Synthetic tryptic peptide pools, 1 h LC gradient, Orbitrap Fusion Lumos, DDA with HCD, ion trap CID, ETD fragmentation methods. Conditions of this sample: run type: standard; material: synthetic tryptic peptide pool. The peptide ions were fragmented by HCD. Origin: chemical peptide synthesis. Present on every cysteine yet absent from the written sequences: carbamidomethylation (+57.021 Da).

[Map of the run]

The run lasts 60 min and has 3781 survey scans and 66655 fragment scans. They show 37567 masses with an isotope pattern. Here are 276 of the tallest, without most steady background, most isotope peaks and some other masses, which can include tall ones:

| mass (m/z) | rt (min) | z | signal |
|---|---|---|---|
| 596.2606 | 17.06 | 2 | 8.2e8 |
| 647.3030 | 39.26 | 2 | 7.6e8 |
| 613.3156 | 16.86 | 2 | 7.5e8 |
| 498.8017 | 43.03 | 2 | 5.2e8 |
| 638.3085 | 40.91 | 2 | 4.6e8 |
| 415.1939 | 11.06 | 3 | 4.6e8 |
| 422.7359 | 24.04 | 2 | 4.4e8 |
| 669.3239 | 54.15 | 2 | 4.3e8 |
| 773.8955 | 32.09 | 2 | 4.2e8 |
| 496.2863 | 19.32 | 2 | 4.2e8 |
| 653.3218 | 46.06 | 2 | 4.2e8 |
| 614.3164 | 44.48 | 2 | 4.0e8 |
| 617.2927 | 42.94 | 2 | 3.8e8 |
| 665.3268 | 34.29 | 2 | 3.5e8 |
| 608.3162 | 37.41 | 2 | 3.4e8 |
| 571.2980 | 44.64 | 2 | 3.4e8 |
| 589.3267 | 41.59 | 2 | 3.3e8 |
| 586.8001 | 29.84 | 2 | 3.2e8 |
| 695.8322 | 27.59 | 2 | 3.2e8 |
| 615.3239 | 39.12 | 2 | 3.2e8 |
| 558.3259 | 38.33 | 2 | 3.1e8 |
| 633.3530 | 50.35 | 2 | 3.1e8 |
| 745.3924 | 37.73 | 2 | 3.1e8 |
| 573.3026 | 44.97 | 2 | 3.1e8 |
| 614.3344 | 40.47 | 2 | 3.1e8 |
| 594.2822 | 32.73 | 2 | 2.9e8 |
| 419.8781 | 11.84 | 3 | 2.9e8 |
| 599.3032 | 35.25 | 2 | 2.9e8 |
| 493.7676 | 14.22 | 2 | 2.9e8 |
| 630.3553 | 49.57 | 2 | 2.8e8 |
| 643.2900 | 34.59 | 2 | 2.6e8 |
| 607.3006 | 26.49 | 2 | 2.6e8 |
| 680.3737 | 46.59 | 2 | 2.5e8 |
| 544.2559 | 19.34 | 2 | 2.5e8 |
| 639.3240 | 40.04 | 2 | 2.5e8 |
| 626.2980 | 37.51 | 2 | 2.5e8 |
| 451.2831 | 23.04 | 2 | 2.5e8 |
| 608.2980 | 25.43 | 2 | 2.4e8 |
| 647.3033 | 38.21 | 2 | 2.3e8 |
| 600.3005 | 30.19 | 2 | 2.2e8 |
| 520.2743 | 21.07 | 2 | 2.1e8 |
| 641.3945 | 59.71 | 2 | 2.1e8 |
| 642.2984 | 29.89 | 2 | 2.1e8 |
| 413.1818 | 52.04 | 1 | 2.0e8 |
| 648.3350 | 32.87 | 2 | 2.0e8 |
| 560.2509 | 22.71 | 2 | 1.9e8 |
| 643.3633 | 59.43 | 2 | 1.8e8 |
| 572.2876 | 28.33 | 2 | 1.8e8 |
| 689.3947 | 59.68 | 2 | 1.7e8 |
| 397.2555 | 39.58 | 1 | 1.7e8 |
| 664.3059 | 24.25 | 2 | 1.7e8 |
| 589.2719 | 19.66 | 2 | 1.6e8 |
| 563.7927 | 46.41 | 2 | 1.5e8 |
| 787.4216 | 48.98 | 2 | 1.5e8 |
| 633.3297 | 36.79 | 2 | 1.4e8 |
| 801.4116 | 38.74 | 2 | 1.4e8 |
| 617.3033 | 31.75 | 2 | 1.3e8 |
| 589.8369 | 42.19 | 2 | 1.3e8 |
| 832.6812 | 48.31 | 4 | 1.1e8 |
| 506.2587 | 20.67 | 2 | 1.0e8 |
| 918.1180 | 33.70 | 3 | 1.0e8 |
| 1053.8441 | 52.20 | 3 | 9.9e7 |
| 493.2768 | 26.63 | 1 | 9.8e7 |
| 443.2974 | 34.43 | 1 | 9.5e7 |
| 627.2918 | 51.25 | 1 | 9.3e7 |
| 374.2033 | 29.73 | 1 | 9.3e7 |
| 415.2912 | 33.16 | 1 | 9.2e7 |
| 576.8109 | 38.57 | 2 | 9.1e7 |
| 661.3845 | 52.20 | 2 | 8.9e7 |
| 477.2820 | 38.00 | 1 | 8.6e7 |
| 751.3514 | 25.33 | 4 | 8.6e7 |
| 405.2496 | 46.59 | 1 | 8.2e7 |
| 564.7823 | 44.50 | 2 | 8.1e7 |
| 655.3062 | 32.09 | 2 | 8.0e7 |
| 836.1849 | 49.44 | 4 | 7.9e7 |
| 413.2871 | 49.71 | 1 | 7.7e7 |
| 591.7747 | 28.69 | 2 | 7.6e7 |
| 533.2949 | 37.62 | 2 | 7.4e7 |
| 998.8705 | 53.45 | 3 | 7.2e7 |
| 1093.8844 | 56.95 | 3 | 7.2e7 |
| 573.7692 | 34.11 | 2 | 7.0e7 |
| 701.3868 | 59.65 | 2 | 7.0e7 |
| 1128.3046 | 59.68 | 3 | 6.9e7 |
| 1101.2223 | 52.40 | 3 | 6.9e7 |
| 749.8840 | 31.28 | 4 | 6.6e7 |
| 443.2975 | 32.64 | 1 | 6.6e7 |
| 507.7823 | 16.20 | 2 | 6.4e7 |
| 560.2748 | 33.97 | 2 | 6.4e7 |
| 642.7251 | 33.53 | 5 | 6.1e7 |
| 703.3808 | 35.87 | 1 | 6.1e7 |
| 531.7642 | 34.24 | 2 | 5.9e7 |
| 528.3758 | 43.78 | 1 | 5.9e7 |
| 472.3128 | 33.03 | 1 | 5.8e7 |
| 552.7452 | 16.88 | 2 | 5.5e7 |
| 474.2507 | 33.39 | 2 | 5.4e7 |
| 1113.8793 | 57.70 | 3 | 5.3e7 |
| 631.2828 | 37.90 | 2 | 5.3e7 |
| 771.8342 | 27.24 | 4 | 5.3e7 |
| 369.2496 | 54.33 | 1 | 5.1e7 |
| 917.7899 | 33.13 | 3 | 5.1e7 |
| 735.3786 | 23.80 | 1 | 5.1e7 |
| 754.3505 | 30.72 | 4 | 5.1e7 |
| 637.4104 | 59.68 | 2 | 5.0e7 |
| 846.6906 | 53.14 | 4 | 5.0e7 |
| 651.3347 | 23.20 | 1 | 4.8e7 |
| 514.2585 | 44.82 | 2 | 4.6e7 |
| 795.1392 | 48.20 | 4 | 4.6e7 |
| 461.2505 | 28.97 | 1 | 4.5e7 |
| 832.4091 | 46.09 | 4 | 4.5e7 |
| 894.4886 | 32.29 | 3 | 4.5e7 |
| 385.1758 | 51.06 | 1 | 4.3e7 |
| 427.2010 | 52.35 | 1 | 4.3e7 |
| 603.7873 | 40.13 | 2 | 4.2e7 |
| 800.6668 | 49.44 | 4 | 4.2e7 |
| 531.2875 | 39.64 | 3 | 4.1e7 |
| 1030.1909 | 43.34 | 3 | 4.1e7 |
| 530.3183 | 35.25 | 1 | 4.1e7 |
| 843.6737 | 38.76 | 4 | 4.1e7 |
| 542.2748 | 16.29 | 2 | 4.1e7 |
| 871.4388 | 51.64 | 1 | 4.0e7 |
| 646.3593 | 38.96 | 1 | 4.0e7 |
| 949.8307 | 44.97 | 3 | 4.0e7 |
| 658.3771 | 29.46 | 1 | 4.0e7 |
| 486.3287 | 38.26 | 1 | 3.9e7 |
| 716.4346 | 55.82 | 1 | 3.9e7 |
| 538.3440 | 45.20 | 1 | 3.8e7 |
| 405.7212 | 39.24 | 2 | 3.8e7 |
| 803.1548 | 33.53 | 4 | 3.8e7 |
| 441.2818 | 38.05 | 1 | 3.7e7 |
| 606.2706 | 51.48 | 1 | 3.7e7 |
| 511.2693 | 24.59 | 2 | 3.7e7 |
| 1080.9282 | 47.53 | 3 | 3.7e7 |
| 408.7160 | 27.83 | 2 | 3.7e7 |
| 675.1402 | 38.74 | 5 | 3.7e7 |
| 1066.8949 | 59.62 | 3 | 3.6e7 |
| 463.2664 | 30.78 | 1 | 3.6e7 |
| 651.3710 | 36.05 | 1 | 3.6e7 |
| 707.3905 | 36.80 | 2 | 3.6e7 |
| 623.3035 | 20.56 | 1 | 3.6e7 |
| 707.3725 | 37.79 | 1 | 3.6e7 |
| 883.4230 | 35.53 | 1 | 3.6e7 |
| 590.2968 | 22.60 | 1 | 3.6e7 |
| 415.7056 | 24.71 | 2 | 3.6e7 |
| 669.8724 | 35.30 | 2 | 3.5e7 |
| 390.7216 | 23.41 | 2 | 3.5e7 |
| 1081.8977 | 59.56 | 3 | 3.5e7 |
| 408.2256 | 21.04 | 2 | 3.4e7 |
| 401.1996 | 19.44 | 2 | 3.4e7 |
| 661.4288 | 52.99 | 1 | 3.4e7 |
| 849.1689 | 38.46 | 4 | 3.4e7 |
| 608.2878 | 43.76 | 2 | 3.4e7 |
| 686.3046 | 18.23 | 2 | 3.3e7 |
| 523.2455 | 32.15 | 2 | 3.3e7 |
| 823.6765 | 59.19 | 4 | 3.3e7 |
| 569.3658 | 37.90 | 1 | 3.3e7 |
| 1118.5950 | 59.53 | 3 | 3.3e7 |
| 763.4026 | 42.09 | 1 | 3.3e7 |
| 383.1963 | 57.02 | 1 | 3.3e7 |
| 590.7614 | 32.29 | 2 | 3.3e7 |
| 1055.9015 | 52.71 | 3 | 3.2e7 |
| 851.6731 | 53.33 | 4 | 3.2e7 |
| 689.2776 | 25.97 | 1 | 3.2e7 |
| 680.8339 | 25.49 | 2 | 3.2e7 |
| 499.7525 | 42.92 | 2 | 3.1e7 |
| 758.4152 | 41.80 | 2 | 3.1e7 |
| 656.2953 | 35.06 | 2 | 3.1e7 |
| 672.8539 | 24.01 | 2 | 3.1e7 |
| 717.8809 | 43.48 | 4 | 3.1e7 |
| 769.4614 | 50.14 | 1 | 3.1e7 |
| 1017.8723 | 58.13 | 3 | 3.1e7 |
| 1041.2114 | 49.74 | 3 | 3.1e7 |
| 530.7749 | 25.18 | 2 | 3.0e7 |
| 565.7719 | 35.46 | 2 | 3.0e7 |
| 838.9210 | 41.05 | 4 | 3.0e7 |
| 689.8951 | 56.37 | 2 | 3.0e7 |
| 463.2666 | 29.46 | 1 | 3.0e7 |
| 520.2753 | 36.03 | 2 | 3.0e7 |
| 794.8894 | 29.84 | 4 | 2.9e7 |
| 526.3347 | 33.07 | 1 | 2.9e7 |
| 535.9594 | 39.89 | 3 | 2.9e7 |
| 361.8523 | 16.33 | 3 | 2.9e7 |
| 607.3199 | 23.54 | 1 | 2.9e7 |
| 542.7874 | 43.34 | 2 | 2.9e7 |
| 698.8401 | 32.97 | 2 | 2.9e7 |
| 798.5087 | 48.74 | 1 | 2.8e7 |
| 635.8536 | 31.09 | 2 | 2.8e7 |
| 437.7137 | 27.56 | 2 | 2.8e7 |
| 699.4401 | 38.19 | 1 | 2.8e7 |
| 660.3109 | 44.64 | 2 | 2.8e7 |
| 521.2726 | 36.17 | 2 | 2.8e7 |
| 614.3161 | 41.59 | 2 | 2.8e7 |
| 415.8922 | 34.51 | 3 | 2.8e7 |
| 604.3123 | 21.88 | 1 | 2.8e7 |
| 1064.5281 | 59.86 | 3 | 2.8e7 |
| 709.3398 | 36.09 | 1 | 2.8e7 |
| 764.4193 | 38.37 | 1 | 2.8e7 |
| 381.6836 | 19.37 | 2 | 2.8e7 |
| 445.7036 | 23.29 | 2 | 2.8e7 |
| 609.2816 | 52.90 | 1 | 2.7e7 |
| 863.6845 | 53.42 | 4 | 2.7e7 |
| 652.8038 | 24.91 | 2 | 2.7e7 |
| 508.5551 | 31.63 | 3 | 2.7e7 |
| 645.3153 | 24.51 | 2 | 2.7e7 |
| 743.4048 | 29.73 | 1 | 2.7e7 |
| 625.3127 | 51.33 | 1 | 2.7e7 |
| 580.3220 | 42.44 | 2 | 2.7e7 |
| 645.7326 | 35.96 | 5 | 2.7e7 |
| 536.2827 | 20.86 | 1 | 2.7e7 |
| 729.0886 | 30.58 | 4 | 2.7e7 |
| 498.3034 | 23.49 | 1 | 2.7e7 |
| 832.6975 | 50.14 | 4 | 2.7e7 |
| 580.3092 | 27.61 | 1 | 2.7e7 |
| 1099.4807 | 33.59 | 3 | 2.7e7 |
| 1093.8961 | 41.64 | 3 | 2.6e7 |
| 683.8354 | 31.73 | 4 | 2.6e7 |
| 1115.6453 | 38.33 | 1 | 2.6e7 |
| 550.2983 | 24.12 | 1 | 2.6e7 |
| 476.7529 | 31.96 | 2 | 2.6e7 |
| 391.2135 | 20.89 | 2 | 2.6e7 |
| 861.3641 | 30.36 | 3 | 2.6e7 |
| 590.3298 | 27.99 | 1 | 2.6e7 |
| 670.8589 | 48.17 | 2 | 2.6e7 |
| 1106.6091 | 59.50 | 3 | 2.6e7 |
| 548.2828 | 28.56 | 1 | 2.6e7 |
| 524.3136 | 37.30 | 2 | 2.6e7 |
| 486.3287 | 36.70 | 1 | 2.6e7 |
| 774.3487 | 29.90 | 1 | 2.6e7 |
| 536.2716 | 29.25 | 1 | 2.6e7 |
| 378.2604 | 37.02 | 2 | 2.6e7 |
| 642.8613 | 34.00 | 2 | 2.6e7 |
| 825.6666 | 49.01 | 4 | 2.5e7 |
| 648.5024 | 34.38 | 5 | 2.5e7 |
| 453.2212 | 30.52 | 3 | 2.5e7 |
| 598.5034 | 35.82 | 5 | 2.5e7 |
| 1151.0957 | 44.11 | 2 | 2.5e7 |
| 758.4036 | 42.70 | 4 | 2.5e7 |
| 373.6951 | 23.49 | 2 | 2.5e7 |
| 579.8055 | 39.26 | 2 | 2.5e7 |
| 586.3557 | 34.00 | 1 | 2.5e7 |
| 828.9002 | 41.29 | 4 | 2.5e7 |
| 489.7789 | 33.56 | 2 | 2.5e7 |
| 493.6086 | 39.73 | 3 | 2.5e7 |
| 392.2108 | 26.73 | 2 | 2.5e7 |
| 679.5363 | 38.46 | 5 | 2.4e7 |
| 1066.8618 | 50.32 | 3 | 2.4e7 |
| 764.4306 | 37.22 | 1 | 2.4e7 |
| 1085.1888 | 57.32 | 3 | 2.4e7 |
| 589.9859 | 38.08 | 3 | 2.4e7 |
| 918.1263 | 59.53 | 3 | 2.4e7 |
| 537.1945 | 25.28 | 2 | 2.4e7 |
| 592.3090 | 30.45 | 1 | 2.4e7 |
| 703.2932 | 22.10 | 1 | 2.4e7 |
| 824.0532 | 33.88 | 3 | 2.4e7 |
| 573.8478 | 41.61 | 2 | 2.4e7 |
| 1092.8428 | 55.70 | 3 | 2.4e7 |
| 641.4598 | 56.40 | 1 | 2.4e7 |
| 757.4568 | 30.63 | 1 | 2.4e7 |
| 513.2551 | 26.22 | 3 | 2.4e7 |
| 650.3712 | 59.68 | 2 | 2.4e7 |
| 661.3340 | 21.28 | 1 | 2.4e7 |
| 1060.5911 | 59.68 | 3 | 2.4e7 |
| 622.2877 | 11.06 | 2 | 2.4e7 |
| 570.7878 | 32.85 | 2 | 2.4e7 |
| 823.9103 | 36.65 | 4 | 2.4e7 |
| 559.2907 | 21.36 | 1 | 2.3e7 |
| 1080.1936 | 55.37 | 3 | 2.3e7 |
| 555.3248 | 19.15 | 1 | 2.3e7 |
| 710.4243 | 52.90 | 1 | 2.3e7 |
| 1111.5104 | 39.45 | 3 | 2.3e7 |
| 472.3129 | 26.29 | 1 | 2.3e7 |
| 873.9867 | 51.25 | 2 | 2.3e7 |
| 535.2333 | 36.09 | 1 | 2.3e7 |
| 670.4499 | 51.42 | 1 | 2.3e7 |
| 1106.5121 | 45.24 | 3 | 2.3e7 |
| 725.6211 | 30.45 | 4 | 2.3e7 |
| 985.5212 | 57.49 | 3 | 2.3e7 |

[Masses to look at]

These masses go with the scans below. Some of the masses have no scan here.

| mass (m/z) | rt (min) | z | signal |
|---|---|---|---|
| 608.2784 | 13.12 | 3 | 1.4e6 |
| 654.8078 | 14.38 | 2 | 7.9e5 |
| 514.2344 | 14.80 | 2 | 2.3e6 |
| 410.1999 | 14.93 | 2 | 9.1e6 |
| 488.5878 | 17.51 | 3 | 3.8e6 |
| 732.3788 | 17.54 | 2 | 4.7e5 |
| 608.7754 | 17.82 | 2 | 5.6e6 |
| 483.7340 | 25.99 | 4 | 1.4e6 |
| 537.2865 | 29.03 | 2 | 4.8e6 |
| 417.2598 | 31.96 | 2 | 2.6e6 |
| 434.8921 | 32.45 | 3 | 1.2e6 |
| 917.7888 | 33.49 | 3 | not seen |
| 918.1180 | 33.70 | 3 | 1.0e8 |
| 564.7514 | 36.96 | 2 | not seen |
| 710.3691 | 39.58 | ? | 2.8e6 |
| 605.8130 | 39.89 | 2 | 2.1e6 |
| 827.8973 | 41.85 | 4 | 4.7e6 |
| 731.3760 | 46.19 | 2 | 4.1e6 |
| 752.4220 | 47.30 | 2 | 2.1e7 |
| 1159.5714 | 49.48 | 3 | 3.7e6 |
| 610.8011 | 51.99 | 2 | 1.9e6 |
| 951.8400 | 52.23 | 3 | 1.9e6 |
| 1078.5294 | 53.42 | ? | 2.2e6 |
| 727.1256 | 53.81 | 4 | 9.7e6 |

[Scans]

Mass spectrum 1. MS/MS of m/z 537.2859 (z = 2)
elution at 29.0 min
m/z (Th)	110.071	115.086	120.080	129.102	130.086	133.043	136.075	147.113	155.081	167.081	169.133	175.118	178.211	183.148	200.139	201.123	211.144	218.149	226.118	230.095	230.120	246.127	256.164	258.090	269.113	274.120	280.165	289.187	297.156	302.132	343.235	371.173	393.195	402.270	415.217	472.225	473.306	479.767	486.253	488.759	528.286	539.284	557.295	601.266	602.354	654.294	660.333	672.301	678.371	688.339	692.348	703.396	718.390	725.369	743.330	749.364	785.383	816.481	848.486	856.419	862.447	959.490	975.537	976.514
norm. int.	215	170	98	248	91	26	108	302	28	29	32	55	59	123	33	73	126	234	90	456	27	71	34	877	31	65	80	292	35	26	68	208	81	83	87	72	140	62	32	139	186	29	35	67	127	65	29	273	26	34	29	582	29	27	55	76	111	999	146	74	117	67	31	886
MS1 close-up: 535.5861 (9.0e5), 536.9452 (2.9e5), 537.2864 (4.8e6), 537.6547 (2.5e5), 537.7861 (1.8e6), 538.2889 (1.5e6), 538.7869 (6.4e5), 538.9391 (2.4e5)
Interpreted peaks: 816.481 -> y8 | 976.514 -> y9 | 258.090 -> b2 | 703.396 -> y7 | 230.095 -> a2 | 147.113 -> y1 | 289.187 -> y3 | 672.301 -> b6 | 129.102 -> y1-H2O | 218.149 -> y2 | 371.173 -> b3 | 528.286 -> precursor-H2O++ | 473.306 -> y5 | 488.759 -> y9++ | 602.354 -> y6 | 785.383 -> b7 | 130.086 -> y1-NH3 | 415.217 -> int LTEA | 402.270 -> y4 | 856.419 -> b8 | 201.123 -> y2-NH3 | 472.225 -> b4 | 246.127 -> int CL-CO | 601.266 -> b5 | 959.490 -> y9-NH3 | 274.120 -> int CL | 654.294 -> b6-H2O | 256.164 -> int AIA | 200.139 -> y2-H2O | 302.132 -> int TEA | 133.043 -> Imm-C(cam)
Peptide candidates:
#1 PCLTEAIAAK 99%

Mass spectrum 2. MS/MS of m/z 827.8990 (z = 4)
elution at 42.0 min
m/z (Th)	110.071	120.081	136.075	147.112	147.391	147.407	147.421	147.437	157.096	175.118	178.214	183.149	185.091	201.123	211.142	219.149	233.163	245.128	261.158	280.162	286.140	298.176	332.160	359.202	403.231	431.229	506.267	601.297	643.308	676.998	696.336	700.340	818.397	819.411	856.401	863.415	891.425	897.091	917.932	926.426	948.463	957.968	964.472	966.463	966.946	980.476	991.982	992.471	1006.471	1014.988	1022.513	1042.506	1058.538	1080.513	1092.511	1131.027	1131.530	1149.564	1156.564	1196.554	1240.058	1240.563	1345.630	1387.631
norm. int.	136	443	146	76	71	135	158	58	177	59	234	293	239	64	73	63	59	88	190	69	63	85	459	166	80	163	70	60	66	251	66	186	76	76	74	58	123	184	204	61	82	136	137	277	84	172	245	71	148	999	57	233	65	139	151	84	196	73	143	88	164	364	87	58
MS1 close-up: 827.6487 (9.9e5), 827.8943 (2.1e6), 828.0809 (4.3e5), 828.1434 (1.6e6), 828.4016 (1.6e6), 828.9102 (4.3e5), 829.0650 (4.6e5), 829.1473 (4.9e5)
Interpreted peaks: 1014.988 -> y18++ | 332.160 -> b3 | 120.081 -> Imm-F | 1240.563 -> y22++ M+1 | 183.149 -> int PI-CO | 966.463 -> y17++ | 676.998 -> y18+++ | 185.091 -> b2 | 917.932 -> y16++ | 1131.530 -> y20++ M+1 | 700.340 -> y6 | 897.091 -> y24+++ | 157.096 -> a2 | 359.202 -> y3 | 1240.058 -> y22++ | 431.229 -> b4 | 1092.511 -> y9 | 1006.471 -> y18-NH3++ | 136.075 -> Imm-Y | 1080.513 -> y19++ | 964.472 -> y8 | 110.071 -> Imm-H | 957.968 -> y17-NH3++ | 1196.554 -> y21++ | 245.128 -> y2-NH3 | 298.176 -> int SPI | 1131.027 -> y20++ | 403.231 -> a4 | 211.142 -> int PI | 506.267 -> y4 | 280.162 -> int SPI-H2O | 201.123 -> int VT | 286.140 -> int TSP | 601.297 -> b6-H2O | 175.118 -> y1 | 863.415 -> y7
Peptide candidates:
#1 SPFVTSPISMTMPPHGSLQGYQTYGHFPSR selected as M+1 99%

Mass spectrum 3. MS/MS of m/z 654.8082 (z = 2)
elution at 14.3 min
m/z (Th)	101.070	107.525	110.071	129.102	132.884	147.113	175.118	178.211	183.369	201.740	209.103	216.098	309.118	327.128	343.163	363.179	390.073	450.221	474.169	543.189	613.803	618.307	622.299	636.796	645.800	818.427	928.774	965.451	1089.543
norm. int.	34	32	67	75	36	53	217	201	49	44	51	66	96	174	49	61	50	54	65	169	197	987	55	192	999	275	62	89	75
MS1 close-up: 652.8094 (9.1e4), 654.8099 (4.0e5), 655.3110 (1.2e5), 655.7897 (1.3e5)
Interpreted peaks: 645.800 -> precursor-H2O++ | 618.307 -> y6 | 818.427 -> y8 | 327.128 -> b3-NH3 | 965.451 -> y9 | 129.102 -> y1-H2O | 216.098 -> b2 | 474.169 -> b4-NH3 | 363.179 -> y3 | 450.221 -> y4 | 147.113 -> y1 | 343.163 -> int PASS | 101.070 -> a1
Peptide candidates:
#1 QSQM(+15.99)SLPASSEK 99%

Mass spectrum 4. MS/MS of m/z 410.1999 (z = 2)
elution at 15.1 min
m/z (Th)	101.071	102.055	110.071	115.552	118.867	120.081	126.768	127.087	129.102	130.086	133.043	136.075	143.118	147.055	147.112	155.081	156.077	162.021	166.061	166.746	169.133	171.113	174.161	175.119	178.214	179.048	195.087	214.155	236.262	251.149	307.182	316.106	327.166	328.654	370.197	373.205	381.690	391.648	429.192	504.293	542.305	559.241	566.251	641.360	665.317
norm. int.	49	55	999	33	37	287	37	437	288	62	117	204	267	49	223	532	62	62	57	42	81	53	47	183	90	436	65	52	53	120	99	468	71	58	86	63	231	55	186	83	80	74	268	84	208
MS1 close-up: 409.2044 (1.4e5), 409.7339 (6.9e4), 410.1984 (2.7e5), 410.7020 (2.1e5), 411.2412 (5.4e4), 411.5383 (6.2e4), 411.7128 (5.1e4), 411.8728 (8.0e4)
Interpreted peaks: 110.071 -> Imm-H | 155.081 -> b2 | 316.106 -> y2 | 127.087 -> a2 | 179.048 -> y1 | 566.251 -> y4 | 381.690 -> y6++ | 665.317 -> y5 | 429.192 -> y3 | 251.149 -> int HL | 133.043 -> Imm-C(cam) | 641.360 -> b6 | 504.293 -> b5 | 373.205 -> b4-H2O
Peptide candidates:
#1 GPVHLHC 99%

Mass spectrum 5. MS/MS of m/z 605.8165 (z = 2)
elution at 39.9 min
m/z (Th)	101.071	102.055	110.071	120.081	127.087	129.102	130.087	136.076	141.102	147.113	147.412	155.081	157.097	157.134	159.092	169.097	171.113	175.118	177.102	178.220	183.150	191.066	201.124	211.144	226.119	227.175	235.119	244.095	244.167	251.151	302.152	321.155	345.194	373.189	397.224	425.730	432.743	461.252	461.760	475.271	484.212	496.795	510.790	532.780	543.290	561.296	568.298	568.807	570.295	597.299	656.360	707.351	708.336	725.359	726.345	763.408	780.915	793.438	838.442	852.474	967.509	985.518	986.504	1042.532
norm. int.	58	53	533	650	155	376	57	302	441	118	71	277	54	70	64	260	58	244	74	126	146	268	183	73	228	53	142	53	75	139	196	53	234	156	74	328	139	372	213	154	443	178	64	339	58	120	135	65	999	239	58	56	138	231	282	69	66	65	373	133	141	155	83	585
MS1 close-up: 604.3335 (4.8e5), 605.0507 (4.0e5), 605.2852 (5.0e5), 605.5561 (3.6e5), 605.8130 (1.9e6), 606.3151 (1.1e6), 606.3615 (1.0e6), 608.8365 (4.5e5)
Interpreted peaks: 570.295 -> y11++ | 120.081 -> Imm-F | 1042.532 -> y10 | 110.071 -> Imm-H | 484.212 -> y5 | 141.102 -> a2 | 129.102 -> int GV-CO | 838.442 -> y8 | 461.252 -> b9++ | 155.081 -> int PG | 191.066 -> y2 | 169.097 -> b2 | 597.299 -> y6 | 345.194 -> a4 | 725.359 -> y7 | 226.119 -> b3 | 461.760 -> b9++ M+1 | 302.152 -> int PGF | 373.189 -> b4 | 985.518 -> y9 | 127.087 -> int PG-CO | 967.509 -> y9-H2O | 432.743 -> b8++ | 251.151 -> int LH | 708.336 -> y7-NH3 | 568.298 -> b11++ | 561.296 -> y11-H2O++ | 568.807 -> b11++ M+1 | 510.790 -> b10++ | 101.071 -> Imm-Q | 543.290 -> int PGFLQ | 707.351 -> y7-H2O | 157.097 -> int GV
Peptide candidates:
#1 APGFLQLHGVDG 99%

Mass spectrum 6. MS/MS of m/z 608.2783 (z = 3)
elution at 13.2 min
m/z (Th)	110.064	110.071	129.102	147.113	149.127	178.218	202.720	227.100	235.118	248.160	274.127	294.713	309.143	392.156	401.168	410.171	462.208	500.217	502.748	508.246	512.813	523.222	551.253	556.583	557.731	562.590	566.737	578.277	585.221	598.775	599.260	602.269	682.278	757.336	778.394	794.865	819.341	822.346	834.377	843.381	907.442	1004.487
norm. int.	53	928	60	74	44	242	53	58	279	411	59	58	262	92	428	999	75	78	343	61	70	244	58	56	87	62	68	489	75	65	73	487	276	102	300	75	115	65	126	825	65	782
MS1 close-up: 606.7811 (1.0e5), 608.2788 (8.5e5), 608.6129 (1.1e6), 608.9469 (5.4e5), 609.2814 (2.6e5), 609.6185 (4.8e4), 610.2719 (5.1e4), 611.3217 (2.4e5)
Interpreted peaks: 410.171 -> b8++ | 110.071 -> Imm-H | 843.381 -> y17++ | 1004.487 -> y10 | 578.277 -> y6 | 602.269 -> precursor-H2O+++ | 401.168 -> b8-H2O++ | 248.160 -> y2 | 502.748 -> y10++ | 778.394 -> y8 | 235.118 -> b2 | 309.143 -> b6++ | 523.222 -> b10++ | 834.377 -> y17-H2O++ | 819.341 -> b8 | 557.731 -> b11-H2O++ | 462.208 -> b5-H2O | 794.865 -> y16++ | 147.113 -> y1 | 599.260 -> b6-H2O | 566.737 -> b11++ | 907.442 -> y9 | 562.590 -> y17+++ | 129.102 -> y1-H2O | 551.253 -> y11-H2O++ | 227.100 -> int PE
Peptide candidates:
#1 HPSSAHSDPESLGGTDTK 99%

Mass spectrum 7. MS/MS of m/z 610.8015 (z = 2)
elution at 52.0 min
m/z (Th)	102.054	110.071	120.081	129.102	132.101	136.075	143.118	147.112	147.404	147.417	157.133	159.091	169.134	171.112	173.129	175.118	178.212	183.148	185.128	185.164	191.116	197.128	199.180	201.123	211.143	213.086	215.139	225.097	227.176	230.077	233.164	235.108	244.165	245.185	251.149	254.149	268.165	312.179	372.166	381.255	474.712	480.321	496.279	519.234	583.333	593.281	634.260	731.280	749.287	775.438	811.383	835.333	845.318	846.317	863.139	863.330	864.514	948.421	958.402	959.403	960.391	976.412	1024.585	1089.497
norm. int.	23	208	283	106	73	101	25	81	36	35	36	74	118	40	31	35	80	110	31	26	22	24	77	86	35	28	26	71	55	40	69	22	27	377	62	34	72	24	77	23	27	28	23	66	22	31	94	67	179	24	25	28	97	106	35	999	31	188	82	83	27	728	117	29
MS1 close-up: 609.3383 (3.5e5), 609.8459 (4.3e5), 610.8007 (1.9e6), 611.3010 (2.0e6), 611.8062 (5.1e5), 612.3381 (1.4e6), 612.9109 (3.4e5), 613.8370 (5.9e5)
Interpreted peaks: 863.330 -> b7 | 976.412 -> b8 | 245.185 -> y2 | 120.081 -> Imm-F | 110.071 -> Imm-H | 948.421 -> a8 | 749.287 -> b6 | 845.318 -> b7-H2O | 634.260 -> b5 | 959.403 -> b8-H2O M+1 | 958.402 -> b8-H2O | 372.166 -> b3 | 132.101 -> y1 | 225.097 -> b2 | 731.280 -> b6-H2O | 519.234 -> b4 | 227.176 -> y2-H2O | 230.077 -> int DN | 1089.497 -> b9 | 835.333 -> a7 | 960.391 -> b8-H2O M+2 | 235.108 -> int SF
Peptide candidates:
#1 HSFFDDNILL 99%

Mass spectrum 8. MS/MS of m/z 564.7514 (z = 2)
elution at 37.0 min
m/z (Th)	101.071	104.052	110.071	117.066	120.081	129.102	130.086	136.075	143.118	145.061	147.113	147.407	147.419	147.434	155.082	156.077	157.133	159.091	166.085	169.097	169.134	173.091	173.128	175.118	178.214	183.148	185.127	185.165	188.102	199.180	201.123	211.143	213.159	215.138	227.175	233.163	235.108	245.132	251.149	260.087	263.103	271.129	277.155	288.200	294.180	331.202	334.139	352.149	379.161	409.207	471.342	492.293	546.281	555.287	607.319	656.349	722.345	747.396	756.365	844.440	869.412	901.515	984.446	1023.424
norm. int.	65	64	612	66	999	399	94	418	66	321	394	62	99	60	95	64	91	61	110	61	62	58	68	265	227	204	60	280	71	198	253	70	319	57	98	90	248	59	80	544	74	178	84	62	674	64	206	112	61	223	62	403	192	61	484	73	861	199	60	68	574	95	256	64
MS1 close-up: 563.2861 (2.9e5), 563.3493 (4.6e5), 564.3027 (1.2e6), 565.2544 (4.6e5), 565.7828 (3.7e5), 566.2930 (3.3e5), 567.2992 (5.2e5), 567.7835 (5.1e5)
Interpreted peaks: 120.081 -> Imm-F | 722.345 -> y6 | 869.412 -> y7 | 260.087 -> b3 | 607.319 -> y5 | 492.293 -> y4 | 145.061 -> b2 | 175.118 -> y1 | 984.446 -> y8 | 117.066 -> a2 | 288.200 -> y2
Peptide candidates:
#1 SGDFDDGFLR 99%

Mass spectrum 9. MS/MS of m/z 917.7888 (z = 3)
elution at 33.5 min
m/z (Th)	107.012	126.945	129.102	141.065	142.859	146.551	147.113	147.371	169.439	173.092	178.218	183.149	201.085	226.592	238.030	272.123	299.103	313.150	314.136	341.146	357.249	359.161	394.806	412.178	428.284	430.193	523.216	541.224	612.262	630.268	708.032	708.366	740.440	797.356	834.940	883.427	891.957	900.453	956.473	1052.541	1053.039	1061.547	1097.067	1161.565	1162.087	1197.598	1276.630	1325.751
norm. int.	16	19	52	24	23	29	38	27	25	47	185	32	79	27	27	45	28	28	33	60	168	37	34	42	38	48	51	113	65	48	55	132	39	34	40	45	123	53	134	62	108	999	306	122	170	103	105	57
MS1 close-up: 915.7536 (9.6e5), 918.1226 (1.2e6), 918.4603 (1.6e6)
Interpreted peaks: 1061.547 -> y23++ | 1097.067 -> y24++ | 357.249 -> y3 | 956.473 -> y21++ | 891.957 -> y20++ | 1161.565 -> y25++ | 541.224 -> b6-H2O | 1053.039 -> y23-NH3++ | 201.085 -> b2 | 612.262 -> b7-H2O | 1052.541 -> y23-H2O++ | 341.146 -> b4-H2O | 1325.751 -> y14 | 129.102 -> y1-H2O | 630.268 -> b7 | 430.193 -> b5 | 173.092 -> a2 | 883.427 -> y20-NH3++ | 272.123 -> int AEA | 412.178 -> b5-H2O | 834.940 -> y19++ | 428.284 -> y4 | 147.113 -> y1 | 359.161 -> b4
Peptide candidates:
#1 AEGTAEAPLENGGGGDSGAGALERGVAPIK 90%

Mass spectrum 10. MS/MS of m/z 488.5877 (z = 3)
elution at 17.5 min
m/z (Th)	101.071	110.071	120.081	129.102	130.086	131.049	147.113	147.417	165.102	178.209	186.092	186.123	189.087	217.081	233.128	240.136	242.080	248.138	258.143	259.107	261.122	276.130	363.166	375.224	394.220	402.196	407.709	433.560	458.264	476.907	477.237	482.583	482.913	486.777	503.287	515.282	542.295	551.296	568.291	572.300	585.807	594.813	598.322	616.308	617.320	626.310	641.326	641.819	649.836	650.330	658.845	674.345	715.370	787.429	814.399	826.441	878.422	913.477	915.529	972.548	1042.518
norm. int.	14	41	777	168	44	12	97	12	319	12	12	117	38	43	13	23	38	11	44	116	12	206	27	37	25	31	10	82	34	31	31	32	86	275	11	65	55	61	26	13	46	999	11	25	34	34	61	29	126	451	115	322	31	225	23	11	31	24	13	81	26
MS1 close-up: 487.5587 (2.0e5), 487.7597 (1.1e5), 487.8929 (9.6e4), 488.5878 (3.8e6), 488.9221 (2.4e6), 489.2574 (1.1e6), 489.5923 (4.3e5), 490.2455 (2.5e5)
Interpreted peaks: 594.813 -> b11++ | 120.081 -> Imm-F | 650.330 -> b12-H2O++ | 674.345 -> y6 | 486.777 -> y9++ | 787.429 -> y7 | 276.130 -> b2 | 129.102 -> y1-H2O | 649.836 -> y12-H2O++ | 186.123 -> int GK | 259.107 -> b2-NH3 | 658.845 -> y12++ | 147.113 -> y1 | 482.913 -> precursor-NH3+++ | 972.548 -> y9 | 551.296 -> y10++ | 542.295 -> y10-H2O++ | 585.807 -> b11-H2O++ | 130.086 -> y1-NH3 | 258.143 -> y2-H2O | 217.081 -> int SE | 189.087 -> int SE-CO | 375.224 -> y3 | 458.264 -> y8++ | 617.320 -> y5 | 482.583 -> precursor-H2O+++ | 402.196 -> int SEGK | 363.166 -> b3 | 394.220 -> y7++ | 101.071 -> Imm-Q | 915.529 -> y8 | 503.287 -> y4 | 248.138 -> a2
Peptide candidates:
#1 FQSEGKIGNQVEK 99%

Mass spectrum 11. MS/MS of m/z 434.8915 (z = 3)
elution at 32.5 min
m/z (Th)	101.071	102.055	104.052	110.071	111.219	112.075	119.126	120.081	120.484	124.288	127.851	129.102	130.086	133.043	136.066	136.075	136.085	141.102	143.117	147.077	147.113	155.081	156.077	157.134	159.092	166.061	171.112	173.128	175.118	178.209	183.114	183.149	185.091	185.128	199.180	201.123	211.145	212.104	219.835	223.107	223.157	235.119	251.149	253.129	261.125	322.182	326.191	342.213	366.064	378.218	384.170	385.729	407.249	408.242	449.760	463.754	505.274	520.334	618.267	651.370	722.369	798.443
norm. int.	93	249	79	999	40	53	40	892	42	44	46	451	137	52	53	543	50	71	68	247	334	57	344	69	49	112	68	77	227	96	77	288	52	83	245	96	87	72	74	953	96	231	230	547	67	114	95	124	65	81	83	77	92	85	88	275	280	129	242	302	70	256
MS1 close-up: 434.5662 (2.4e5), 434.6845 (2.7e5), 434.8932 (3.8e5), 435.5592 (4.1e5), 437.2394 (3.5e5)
Interpreted peaks: 110.071 -> Imm-H | 120.081 -> Imm-F | 651.370 -> b5 | 505.274 -> b8-H2O++ | 463.754 -> b7++ | 798.443 -> b6 | 102.055 -> Imm-E | 147.077 -> y2 | 520.334 -> b4 | 326.191 -> b5++ | 101.071 -> Imm-Q | 407.249 -> b3 | 104.052 -> Imm-M
Peptide candidates:
#1 RLHIMFQTEAG 99%

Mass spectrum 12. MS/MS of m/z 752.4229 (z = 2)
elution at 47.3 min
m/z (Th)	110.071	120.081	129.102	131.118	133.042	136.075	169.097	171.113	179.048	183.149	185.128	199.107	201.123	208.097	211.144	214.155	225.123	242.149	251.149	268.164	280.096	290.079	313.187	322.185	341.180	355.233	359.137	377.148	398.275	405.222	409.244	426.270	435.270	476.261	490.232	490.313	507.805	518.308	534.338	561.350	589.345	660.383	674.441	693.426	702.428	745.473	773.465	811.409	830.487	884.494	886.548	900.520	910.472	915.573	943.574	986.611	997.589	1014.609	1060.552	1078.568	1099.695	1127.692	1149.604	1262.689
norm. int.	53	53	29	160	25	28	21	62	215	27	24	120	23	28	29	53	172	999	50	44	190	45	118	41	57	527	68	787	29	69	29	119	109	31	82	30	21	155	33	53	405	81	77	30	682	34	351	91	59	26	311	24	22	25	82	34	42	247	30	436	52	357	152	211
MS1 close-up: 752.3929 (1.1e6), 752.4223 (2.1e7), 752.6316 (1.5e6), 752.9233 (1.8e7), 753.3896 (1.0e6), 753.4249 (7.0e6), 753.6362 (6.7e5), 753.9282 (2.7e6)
Interpreted peaks: 242.149 -> b2 | 377.148 -> y3 | 355.233 -> b3 | 1078.568 -> y10 | 589.345 -> int PAVHLA | 1127.692 -> b11 | 1014.609 -> b10 | 179.048 -> y1 | 1262.689 -> y12 | 280.096 -> y2 | 225.123 -> b2-NH3 | 518.308 -> int PAVHL | 1149.604 -> y11 | 199.107 -> int PT | 426.270 -> b4 | 313.187 -> int QLA | 435.270 -> int HLAL | 811.409 -> y7 | 490.232 -> y4 | 943.574 -> b9 | 405.222 -> int PAVH | 359.137 -> y3-H2O | 171.113 -> int AV | 830.487 -> b8 | 214.155 -> a2 | 110.071 -> Imm-H | 1099.695 -> a11 | 251.149 -> int HL | 268.164 -> int PAV | 997.589 -> b10-NH3 | 322.185 -> int HLA | 986.611 -> a10 | 693.426 -> b7 | 1060.552 -> y10-H2O | 409.244 -> b4-NH3 | 211.144 -> int LP | 398.275 -> a4 | 183.149 -> int LP-CO | 915.573 -> a9 | 133.042 -> Imm-C(cam) | 185.128 -> int LA | 910.472 -> y8 | 507.805 -> b10++ | 169.097 -> int AP
Peptide candidates:
#1 IQLAPAVHLALPTC 99%

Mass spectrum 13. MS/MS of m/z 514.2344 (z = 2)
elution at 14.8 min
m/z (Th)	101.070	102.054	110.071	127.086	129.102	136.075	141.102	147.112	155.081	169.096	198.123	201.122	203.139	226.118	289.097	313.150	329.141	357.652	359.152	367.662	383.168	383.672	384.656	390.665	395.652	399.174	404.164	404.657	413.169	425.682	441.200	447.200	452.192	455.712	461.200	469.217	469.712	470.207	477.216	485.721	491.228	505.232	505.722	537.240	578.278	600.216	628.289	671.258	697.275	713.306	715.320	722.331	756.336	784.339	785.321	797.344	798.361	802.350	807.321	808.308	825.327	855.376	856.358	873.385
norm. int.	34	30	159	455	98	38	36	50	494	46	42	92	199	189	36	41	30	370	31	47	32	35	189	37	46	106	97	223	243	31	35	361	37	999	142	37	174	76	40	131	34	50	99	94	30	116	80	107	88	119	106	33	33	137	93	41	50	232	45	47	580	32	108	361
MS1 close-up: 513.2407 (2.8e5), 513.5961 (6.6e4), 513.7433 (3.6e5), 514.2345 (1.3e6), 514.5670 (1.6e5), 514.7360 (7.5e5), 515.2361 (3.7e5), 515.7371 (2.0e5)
Interpreted peaks: 825.327 -> b8 | 155.081 -> b2 | 127.086 -> a2 | 873.385 -> y8 | 413.169 -> b8++ | 802.350 -> y7 | 404.657 -> b8-NH3++ | 203.139 -> y2 | 226.118 -> b3 | 469.712 -> b9++ | 110.071 -> Imm-H | 461.200 -> b9-NH3++ | 784.339 -> y7-H2O | 485.721 -> y9++ | 856.358 -> y8-NH3 | 715.320 -> y6 | 505.722 -> precursor-NH3++ | 404.164 -> b8-H2O++ | 537.240 -> b6 | 785.321 -> y7-NH3 | 697.275 -> b7 | 628.289 -> y5 | 470.207 -> b9++ M+1 | 505.232 -> precursor-H2O++ | 808.308 -> b8-NH3 | 169.096 -> int PA | 807.321 -> b8-H2O | 198.123 -> a3 | 797.344 -> a8 | 313.150 -> b4 | 477.216 -> y9-NH3++ | 289.097 -> int CQ | 141.102 -> int PA-CO | 491.228 -> y4 | 101.070 -> Imm-Q | 855.376 -> y8-H2O | 383.168 -> int ASSH
Peptide candidates:
#1 GPASSHCQLA 99%

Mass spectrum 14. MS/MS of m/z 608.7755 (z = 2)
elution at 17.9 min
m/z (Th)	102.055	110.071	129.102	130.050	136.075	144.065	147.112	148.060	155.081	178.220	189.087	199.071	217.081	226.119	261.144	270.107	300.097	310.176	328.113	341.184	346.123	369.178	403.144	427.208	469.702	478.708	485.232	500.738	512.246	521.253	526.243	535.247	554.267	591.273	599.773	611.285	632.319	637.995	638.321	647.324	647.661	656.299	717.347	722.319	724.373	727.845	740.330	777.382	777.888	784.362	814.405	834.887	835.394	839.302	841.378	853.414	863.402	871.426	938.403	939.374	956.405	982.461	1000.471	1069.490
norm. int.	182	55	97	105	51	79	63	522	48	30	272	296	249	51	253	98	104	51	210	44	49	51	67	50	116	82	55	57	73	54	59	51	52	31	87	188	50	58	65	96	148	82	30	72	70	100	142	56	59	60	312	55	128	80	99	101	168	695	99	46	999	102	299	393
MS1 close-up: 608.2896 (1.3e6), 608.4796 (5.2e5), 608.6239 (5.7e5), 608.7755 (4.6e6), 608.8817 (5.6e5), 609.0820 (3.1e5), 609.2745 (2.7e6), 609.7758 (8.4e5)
Interpreted peaks: 956.405 -> b9 | 871.426 -> y8 | 148.060 -> y1 | 1069.490 -> b10 | 814.405 -> y7 | 1000.471 -> y9 | 199.071 -> b2-H2O | 189.087 -> a2 | 261.144 -> y2 | 217.081 -> b2 | 328.113 -> b3-H2O | 102.055 -> Imm-E | 469.702 -> b9-H2O++ | 130.050 -> y1-H2O | 982.461 -> y9-H2O | 853.414 -> y8-H2O | 938.403 -> b9-H2O | 841.378 -> b8 | 599.773 -> precursor-H2O++ | 478.708 -> b9++ | 656.299 -> b6 | 403.144 -> b4 | 784.362 -> b7 | 526.243 -> b10-H2O++ | 500.738 -> y9++ | 554.267 -> int PRQGD | 535.247 -> b10++ | 427.208 -> y8-H2O++ | 346.123 -> b3 | 155.081 -> int GP | 939.374 -> b9-NH3 | 717.347 -> y6
Peptide candidates:
#1 DTEGPRQGDLE 99%

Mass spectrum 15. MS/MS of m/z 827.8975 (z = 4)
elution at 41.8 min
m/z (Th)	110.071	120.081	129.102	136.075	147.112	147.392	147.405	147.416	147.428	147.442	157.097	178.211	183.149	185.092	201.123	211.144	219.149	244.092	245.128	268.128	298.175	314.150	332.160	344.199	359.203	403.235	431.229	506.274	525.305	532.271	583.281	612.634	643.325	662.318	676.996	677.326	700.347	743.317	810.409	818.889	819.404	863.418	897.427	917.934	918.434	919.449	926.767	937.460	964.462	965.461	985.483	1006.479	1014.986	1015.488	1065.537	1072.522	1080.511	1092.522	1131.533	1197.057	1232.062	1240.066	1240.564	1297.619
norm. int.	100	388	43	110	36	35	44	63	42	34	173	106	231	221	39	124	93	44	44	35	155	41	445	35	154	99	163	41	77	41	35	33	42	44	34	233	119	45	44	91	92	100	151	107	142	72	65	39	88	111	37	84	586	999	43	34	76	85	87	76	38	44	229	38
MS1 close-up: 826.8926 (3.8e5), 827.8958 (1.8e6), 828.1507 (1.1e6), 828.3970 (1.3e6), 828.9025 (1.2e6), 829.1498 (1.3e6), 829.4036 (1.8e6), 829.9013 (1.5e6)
Interpreted peaks: 1015.488 -> y18++ M+1 | 1014.986 -> y18++ | 332.160 -> b3 | 120.081 -> Imm-F | 677.326 -> y18+++ M+1 | 183.149 -> int PI-CO | 1240.564 -> y22++ M+1 | 185.092 -> b2 | 157.097 -> a2 | 431.229 -> b4 | 298.175 -> int SPI | 359.203 -> y3 | 918.434 -> y16++ M+1 | 211.144 -> int PI | 700.347 -> y6 | 965.461 -> y8 M+1 | 136.075 -> Imm-Y | 917.934 -> y16++ | 863.418 -> y7 | 110.071 -> Imm-H | 403.235 -> a4 | 964.462 -> y8 | 1092.522 -> y9 | 1006.479 -> y18-NH3++ | 1080.511 -> y19++ | 1240.066 -> y22++ | 245.128 -> y2-NH3 | 643.325 -> y5 | 314.150 -> b3-H2O | 506.274 -> y4 | 532.271 -> b5 | 201.123 -> int VT | 344.199 -> int PFV | 676.996 -> y18+++
Peptide candidates:
#1 SPFVTSPISMTMPPHGSLQGYQTYGHFPSR selected as M+1 90%

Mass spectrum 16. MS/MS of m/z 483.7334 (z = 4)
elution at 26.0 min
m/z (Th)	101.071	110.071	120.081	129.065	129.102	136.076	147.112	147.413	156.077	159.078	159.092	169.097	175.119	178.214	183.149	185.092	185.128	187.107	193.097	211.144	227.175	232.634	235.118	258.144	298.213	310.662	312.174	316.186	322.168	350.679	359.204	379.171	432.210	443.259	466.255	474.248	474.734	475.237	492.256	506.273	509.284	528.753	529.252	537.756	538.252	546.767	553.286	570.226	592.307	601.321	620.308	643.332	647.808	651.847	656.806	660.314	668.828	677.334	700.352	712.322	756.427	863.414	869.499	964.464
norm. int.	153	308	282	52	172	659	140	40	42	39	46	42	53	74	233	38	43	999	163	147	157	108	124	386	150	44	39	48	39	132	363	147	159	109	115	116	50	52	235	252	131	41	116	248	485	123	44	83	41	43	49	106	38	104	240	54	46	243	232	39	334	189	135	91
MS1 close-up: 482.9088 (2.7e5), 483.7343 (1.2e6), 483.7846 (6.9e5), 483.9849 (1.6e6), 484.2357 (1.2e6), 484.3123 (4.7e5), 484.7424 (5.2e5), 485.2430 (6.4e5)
Interpreted peaks: 136.076 -> Imm-Y | 538.252 -> y9-NH3++ | 258.144 -> int GSL | 359.204 -> y3 | 110.071 -> Imm-H | 120.081 -> Imm-F | 506.273 -> y4 | 537.756 -> y9-H2O++ | 677.334 -> b7 | 656.806 -> y11++ | 492.256 -> b5 | 700.352 -> y6 | 863.414 -> y7 | 432.210 -> y7++ | 101.071 -> Imm-Q | 379.171 -> b4 | 350.679 -> y6++ | 235.118 -> b2 | 546.767 -> y9++ | 474.248 -> b5-H2O | 643.332 -> y5 | 964.464 -> y8 | 660.314 -> b7-NH3 | 175.119 -> y1 | 620.308 -> b6 | 310.662 -> b6++ | 322.168 -> y5++ | 712.322 -> y12-NH3++ | 647.808 -> y11-H2O++ | 185.092 -> int PS
Peptide candidates:
#1 PHGSLQGYQTYGHFPSR 99%

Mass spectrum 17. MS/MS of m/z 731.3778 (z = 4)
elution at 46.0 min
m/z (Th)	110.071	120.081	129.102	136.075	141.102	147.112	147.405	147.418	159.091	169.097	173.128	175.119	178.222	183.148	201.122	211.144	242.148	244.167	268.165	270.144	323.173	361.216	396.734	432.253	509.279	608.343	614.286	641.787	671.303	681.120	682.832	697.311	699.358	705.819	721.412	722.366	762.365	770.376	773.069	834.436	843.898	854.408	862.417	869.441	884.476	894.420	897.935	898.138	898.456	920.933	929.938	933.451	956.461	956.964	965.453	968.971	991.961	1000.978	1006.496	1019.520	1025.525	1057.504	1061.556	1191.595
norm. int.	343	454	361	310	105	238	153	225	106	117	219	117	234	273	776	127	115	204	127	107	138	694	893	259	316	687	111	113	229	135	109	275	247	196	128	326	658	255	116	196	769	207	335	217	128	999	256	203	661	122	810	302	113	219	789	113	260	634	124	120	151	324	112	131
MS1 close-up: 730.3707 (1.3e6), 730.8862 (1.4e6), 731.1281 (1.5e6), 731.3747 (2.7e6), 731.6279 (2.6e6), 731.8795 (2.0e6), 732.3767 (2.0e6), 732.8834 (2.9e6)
Interpreted peaks: 894.420 -> y14++ | 929.938 -> y15++ | 965.453 -> y16++ | 201.122 -> b2 | 843.898 -> y13++ | 762.365 -> y12++ | 1000.978 -> y17++ | 110.071 -> Imm-H | 862.417 -> y14-CH4SO++ | 1057.504 -> y18++ | 509.279 -> int PATAPA | 136.075 -> Imm-Y | 933.451 -> y16-CH4SO++ | 697.311 -> y11-NH3++ | 991.961 -> y17-H2O++ | 897.935 -> y15-CH4SO++ | 770.376 -> y6 | 671.303 -> y5 | 173.128 -> a2 | 956.964 -> y16-H2O++ M+1 | 869.441 -> y7 | 705.819 -> y11++ | 1025.525 -> y18-CH4SO++ | 268.165 -> int PAV | 1006.496 -> y8 | 920.933 -> y15-H2O++ | 169.097 -> int PA | 175.119 -> y1 | 242.148 -> int LQ | 968.971 -> y17-CH4SO++ | 956.461 -> y16-H2O++ | 641.787 -> y10++ | 270.144 -> int PAT | 141.102 -> int PA-CO
Peptide candidates:
#1 LSPATAPAVLAAATYLQM(+15.99)EHVVQACHR selected as M+1 99%

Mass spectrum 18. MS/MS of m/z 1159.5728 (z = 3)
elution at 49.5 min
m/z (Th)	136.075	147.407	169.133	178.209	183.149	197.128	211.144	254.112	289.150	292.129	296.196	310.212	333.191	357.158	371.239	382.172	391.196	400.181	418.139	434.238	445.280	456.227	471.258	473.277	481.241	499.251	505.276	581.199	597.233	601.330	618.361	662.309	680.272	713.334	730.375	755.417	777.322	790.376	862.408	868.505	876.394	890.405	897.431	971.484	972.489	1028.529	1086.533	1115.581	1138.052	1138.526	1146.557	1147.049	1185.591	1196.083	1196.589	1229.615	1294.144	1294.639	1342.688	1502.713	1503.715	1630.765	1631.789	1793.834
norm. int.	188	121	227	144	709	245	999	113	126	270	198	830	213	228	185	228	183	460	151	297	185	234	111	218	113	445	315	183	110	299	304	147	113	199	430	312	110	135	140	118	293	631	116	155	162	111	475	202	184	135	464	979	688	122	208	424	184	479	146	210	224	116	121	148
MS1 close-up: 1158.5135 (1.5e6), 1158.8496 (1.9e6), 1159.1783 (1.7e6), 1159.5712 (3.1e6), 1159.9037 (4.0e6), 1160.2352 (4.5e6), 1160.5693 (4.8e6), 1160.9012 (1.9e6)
Interpreted peaks: 211.144 -> b2 | 1147.049 -> y19++ M+1 | 310.212 -> b3 | 183.149 -> a2 | 1185.591 -> b10 | 890.405 -> b7 | 1294.639 -> y22++ M+1 | 1086.533 -> b9 | 1146.557 -> y19++ | 400.181 -> int PSSQ | 499.251 -> int PSSQV | 730.375 -> b6 | 1229.615 -> y10 | 505.276 -> y4 | 755.417 -> y6 | 618.361 -> y5 | 601.330 -> b5 | 434.238 -> y3 | 292.129 -> int YQ | 197.128 -> int PV | 456.227 -> int CPVV | 357.158 -> int CPV | 169.133 -> int PV-CO | 1503.715 -> y12 M+1 | 473.277 -> b4 | 333.191 -> y2 | 1502.713 -> y12 | 1196.589 -> y20++ M+1 | 1115.581 -> y9 | 296.196 -> int PVV | 136.075 -> Imm-Y | 445.280 -> a4 | 1294.144 -> y22++ | 1138.052 -> y19-NH3++ | 581.199 -> int YQEC | 391.196 -> int VYQ | 418.139 -> int QEC | 1793.834 -> y14 | 662.309 -> int PSSQVY | 1342.688 -> y11 | 862.408 -> a7 | 1196.083 -> y20++ | 1631.789 -> y13 M+1 | 868.505 -> y7 | 897.431 -> y14++ | 1630.765 -> y13 | 1028.529 -> y8
Peptide candidates:
#1 PIVYQECPVVPSSQVYQCINSCLHLATWK 90%

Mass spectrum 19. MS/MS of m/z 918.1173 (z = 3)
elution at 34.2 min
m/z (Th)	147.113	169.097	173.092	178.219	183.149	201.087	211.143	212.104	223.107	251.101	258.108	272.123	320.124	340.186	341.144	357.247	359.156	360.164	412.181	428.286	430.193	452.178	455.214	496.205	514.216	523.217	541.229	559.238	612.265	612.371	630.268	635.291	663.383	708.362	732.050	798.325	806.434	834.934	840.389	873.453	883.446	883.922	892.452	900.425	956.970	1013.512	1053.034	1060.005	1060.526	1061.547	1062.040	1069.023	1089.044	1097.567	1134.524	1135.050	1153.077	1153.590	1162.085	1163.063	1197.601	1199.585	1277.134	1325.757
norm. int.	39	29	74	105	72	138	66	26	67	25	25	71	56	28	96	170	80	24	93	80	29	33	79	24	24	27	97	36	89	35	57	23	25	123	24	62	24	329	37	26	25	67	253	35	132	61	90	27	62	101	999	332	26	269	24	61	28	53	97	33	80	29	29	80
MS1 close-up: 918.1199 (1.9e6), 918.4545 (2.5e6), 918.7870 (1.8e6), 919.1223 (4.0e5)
Against scan 9, the neutral mass is about 0.99 Da heavier. Recurring here: scan 9's b4, b5, b7, y1, y3, y4, y14 and y19++. Shifted by that mass, divided by the ion's charge: that scan's y20++ to 892.452, y21++ to 956.970, y23++ to 1062.040, y24++ to 1097.567.
Interpreted peaks: 1062.040 -> y23++ | 834.934 -> y19++ | 1097.567 -> y24++ | 892.452 -> y20++ | 357.247 -> y3 | 201.087 -> b2 | 956.970 -> y21++ | 541.229 -> b6-H2O | 1162.085 -> y25++ | 341.144 -> b4-H2O | 412.181 -> b5-H2O | 1053.034 -> y23-H2O++ | 612.265 -> b7-H2O | 428.286 -> y4 | 1197.601 -> y26++ | 1325.757 -> y14 | 359.156 -> b4 | 455.214 -> int PLEN(+0.98) | 173.092 -> a2 | 183.149 -> int PL-CO | 272.123 -> int AEA | 883.922 -> y20-NH3++ | 211.143 -> int PL | 1013.512 -> y22++ | 630.268 -> b7 | 1153.590 -> y25-NH3++ | 147.113 -> y1 | 559.238 -> b6 | 430.193 -> b5 | 169.097 -> int AP | 340.186 -> int PLE | 1153.077 -> y25-H2O++ | 1089.044 -> y24-NH3++ | 258.108 -> b3 | 883.446 -> y20-H2O++ | 663.383 -> y14++ | 360.164 -> b4 M+1 | 806.434 -> y18++
Peptide candidates:
#1 AEGTAEAPLEN(+0.98)GGGGDSGAGALERGVAPIK 98%

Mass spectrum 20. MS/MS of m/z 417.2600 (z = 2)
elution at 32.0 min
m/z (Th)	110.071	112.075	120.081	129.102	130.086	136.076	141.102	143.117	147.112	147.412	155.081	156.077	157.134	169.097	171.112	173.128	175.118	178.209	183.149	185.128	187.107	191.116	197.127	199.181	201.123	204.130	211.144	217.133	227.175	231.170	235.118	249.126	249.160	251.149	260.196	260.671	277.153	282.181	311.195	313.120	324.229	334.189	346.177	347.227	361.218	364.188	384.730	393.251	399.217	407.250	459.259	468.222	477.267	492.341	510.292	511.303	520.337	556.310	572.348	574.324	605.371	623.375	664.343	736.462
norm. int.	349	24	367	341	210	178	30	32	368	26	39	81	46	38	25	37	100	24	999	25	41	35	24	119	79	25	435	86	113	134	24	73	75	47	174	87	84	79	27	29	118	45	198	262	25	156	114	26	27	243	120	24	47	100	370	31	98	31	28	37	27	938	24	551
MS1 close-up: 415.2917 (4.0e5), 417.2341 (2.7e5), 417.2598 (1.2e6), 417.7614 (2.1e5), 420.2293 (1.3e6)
Interpreted peaks: 183.149 -> a2 | 623.375 -> y5 | 736.462 -> y6 | 211.144 -> b2 | 510.292 -> y4 | 147.112 -> y1 | 129.102 -> y1-H2O | 347.227 -> y3 | 130.086 -> y1-NH3 | 346.177 -> int IYS-H2O | 136.076 -> Imm-Y | 260.196 -> y2 | 364.188 -> int IYS | 199.181 -> int II-CO | 324.229 -> b3 | 227.175 -> int II | 277.153 -> int IY | 201.123 -> int SI | 249.160 -> int IY-CO | 477.267 -> int IIYS | 574.324 -> b5 | 173.128 -> int SI-CO | 556.310 -> b5-H2O | 511.303 -> y4 M+1 | 605.371 -> y5-H2O
Peptide candidates:
#1 PIIYSIK 30%
#2 PIIYSLK 30%
#3 PLIYSLK 30%
These differ only by I and L, which have the same mass.

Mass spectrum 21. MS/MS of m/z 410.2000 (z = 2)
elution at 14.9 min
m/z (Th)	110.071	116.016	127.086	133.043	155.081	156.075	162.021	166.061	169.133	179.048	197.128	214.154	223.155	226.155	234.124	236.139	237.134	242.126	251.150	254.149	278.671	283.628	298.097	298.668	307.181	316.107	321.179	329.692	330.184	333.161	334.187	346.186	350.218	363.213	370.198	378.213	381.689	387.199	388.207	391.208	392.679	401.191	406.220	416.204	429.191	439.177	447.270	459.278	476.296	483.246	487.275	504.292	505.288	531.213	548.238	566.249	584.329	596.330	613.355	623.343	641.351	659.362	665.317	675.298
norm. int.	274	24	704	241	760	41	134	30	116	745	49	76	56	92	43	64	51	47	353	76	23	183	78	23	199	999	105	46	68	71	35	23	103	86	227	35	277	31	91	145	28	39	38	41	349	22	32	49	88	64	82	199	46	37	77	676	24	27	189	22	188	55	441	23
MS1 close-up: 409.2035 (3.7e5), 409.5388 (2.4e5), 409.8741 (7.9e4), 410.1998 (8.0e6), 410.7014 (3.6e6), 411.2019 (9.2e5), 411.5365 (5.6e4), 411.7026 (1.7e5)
Same precursor as scan 4 and at about the same time. Recurring here: scan 4's b5, b6, y1, y2, y3, y4, y5 and y6++.
Interpreted peaks: 316.107 -> y2 | 155.081 -> b2 | 179.048 -> y1 | 127.086 -> a2 | 566.249 -> y4 | 665.317 -> y5 | 251.150 -> int HL | 429.191 -> y3 | 381.689 -> y6++ | 110.071 -> Imm-H | 133.043 -> Imm-C(cam) | 504.292 -> b5 | 613.355 -> a6 | 641.351 -> b6 | 283.628 -> y4++ | 391.208 -> b4 | 169.133 -> int PV-CO | 321.179 -> b6++ | 350.218 -> int VHL | 226.155 -> a3 | 388.207 -> int HLH | 476.296 -> a5 | 363.213 -> a4 | 487.275 -> int VHLH | 298.097 -> y2-H2O | 548.238 -> y4-H2O | 254.149 -> b3 | 333.161 -> y5++ | 236.139 -> b3-H2O | 223.155 -> int HL-CO | 237.134 -> int VH | 197.128 -> int PV | 505.288 -> b5 M+1 | 401.191 -> precursor-H2O++ | 334.187 -> int PVH | 447.270 -> int PVHL | 584.329 -> int PVHLH | 623.343 -> b6-H2O
Peptide candidates:
#1 GPVHLHC 99%

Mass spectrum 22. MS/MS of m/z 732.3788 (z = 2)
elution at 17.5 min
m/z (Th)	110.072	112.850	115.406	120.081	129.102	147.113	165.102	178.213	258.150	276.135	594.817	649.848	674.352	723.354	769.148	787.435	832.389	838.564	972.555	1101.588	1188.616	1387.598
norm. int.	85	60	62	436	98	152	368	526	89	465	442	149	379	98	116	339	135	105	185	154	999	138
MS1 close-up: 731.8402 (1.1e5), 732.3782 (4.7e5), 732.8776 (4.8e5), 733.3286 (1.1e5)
Same neutral mass as scan 10, at another charge and at about the same time. Recurring here: scan 10's b2, b11++, y1, y6, y7 and y9.
Interpreted peaks: 1188.616 -> b11 | 276.135 -> b2 | 594.817 -> b11++ | 120.081 -> Imm-F | 674.352 -> y6 | 787.435 -> y7 | 972.555 -> y9 | 1101.588 -> y10 | 147.113 -> y1 | 649.848 -> y12-H2O++ | 723.354 -> precursor-H2O++ | 129.102 -> y1-H2O | 258.150 -> y2-H2O
Peptide candidates:
#1 FQSEGKIGNQVEK 99%

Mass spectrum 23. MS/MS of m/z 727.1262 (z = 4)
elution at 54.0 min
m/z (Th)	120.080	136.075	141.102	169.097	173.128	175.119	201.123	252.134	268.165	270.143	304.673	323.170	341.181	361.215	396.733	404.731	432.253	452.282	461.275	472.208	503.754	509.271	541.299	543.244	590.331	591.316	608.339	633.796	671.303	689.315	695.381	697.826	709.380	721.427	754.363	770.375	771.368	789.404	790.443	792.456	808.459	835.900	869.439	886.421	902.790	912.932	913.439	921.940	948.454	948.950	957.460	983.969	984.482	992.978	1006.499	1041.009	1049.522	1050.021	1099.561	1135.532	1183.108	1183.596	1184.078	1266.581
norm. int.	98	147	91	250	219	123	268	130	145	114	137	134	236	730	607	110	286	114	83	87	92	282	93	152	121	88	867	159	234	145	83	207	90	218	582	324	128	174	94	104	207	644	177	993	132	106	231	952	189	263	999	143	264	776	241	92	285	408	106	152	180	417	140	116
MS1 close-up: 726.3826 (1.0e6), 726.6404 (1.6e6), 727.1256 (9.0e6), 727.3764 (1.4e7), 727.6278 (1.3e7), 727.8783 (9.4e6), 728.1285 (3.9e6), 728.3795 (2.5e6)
Interpreted peaks: 957.460 -> y16++ | 886.421 -> y14++ | 921.940 -> y15++ | 992.978 -> y17++ | 835.900 -> y13++ | 754.363 -> y12++ | 1183.596 -> y21++ M+1 | 1050.021 -> y18++ M+1 | 770.375 -> y6 | 1049.522 -> y18++ | 509.271 -> int PATAPA | 201.123 -> b2 | 984.482 -> y17-H2O++ M+1 | 948.950 -> y16-NH3++ | 169.097 -> int PA | 1006.499 -> y8 | 341.181 -> int PATA | 671.303 -> y5 | 913.439 -> y15-H2O++ M+1 | 173.128 -> a2 | 697.826 -> y11++ | 808.459 -> b9 | 948.454 -> y16-H2O++ | 1183.108 -> y21++ | 869.439 -> y7 | 633.796 -> y10++ | 1135.532 -> y9 | 543.244 -> y4 | 136.075 -> Imm-Y | 268.165 -> int PAV | 689.315 -> y11-NH3++ | 983.969 -> y17-H2O++ | 252.134 -> int PAT-H2O | 771.368 -> y6 M+1 | 175.119 -> y1 | 1266.581 -> y10 | 270.143 -> int PAT | 452.282 -> int PAVLA | 912.932 -> y15-H2O++ | 790.443 -> b9-H2O | 541.299 -> b6 | 503.754 -> y8++ | 1041.009 -> y18-NH3++ | 141.102 -> int PA-CO | 709.380 -> b8 | 472.208 -> y3
Peptide candidates:
#1 LSPATAPAVLAAATYLQMEHVVQACHR 99%

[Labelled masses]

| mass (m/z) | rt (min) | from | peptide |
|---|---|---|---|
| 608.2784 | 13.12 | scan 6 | HPSSAHSDPESLGGTDTK |
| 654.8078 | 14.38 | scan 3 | QSQM(+15.99)SLPASSEK |
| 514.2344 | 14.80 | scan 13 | GPASSHCQLA |
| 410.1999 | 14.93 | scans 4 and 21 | GPVHLHC |
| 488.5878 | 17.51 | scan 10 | FQSEGKIGNQVEK |
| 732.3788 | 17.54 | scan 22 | FQSEGKIGNQVEK |
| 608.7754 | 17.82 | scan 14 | DTEGPRQGDLE |
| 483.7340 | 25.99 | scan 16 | PHGSLQGYQTYGHFPSR |
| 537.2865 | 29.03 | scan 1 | PCLTEAIAAK |
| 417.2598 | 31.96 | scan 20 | PIIYSIK (I or L uncertain) |
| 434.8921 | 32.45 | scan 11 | RLHIMFQTEAG |
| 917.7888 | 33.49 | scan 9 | AEGTAEAPLENGGGGDSGAGALERGVAPIK |
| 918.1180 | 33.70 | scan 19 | AEGTAEAPLEN(+0.98)GGGGDSGAGALERGVAPIK |
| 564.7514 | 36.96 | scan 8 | SGDFDDGFLR |
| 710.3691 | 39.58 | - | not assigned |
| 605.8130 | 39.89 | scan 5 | APGFLQLHGVDG |
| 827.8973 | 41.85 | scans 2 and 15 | SPFVTSPISMTMPPHGSLQGYQTYGHFPSR selected as M+1 |
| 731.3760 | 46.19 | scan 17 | LSPATAPAVLAAATYLQM(+15.99)EHVVQACHR selected as M+1 |
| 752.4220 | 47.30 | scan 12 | IQLAPAVHLALPTC |
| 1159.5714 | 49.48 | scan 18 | PIVYQECPVVPSSQVYQCINSCLHLATWK |
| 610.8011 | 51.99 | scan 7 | HSFFDDNILL |
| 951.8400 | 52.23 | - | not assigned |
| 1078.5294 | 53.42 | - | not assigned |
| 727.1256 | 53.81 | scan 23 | LSPATAPAVLAAATYLQMEHVVQACHR |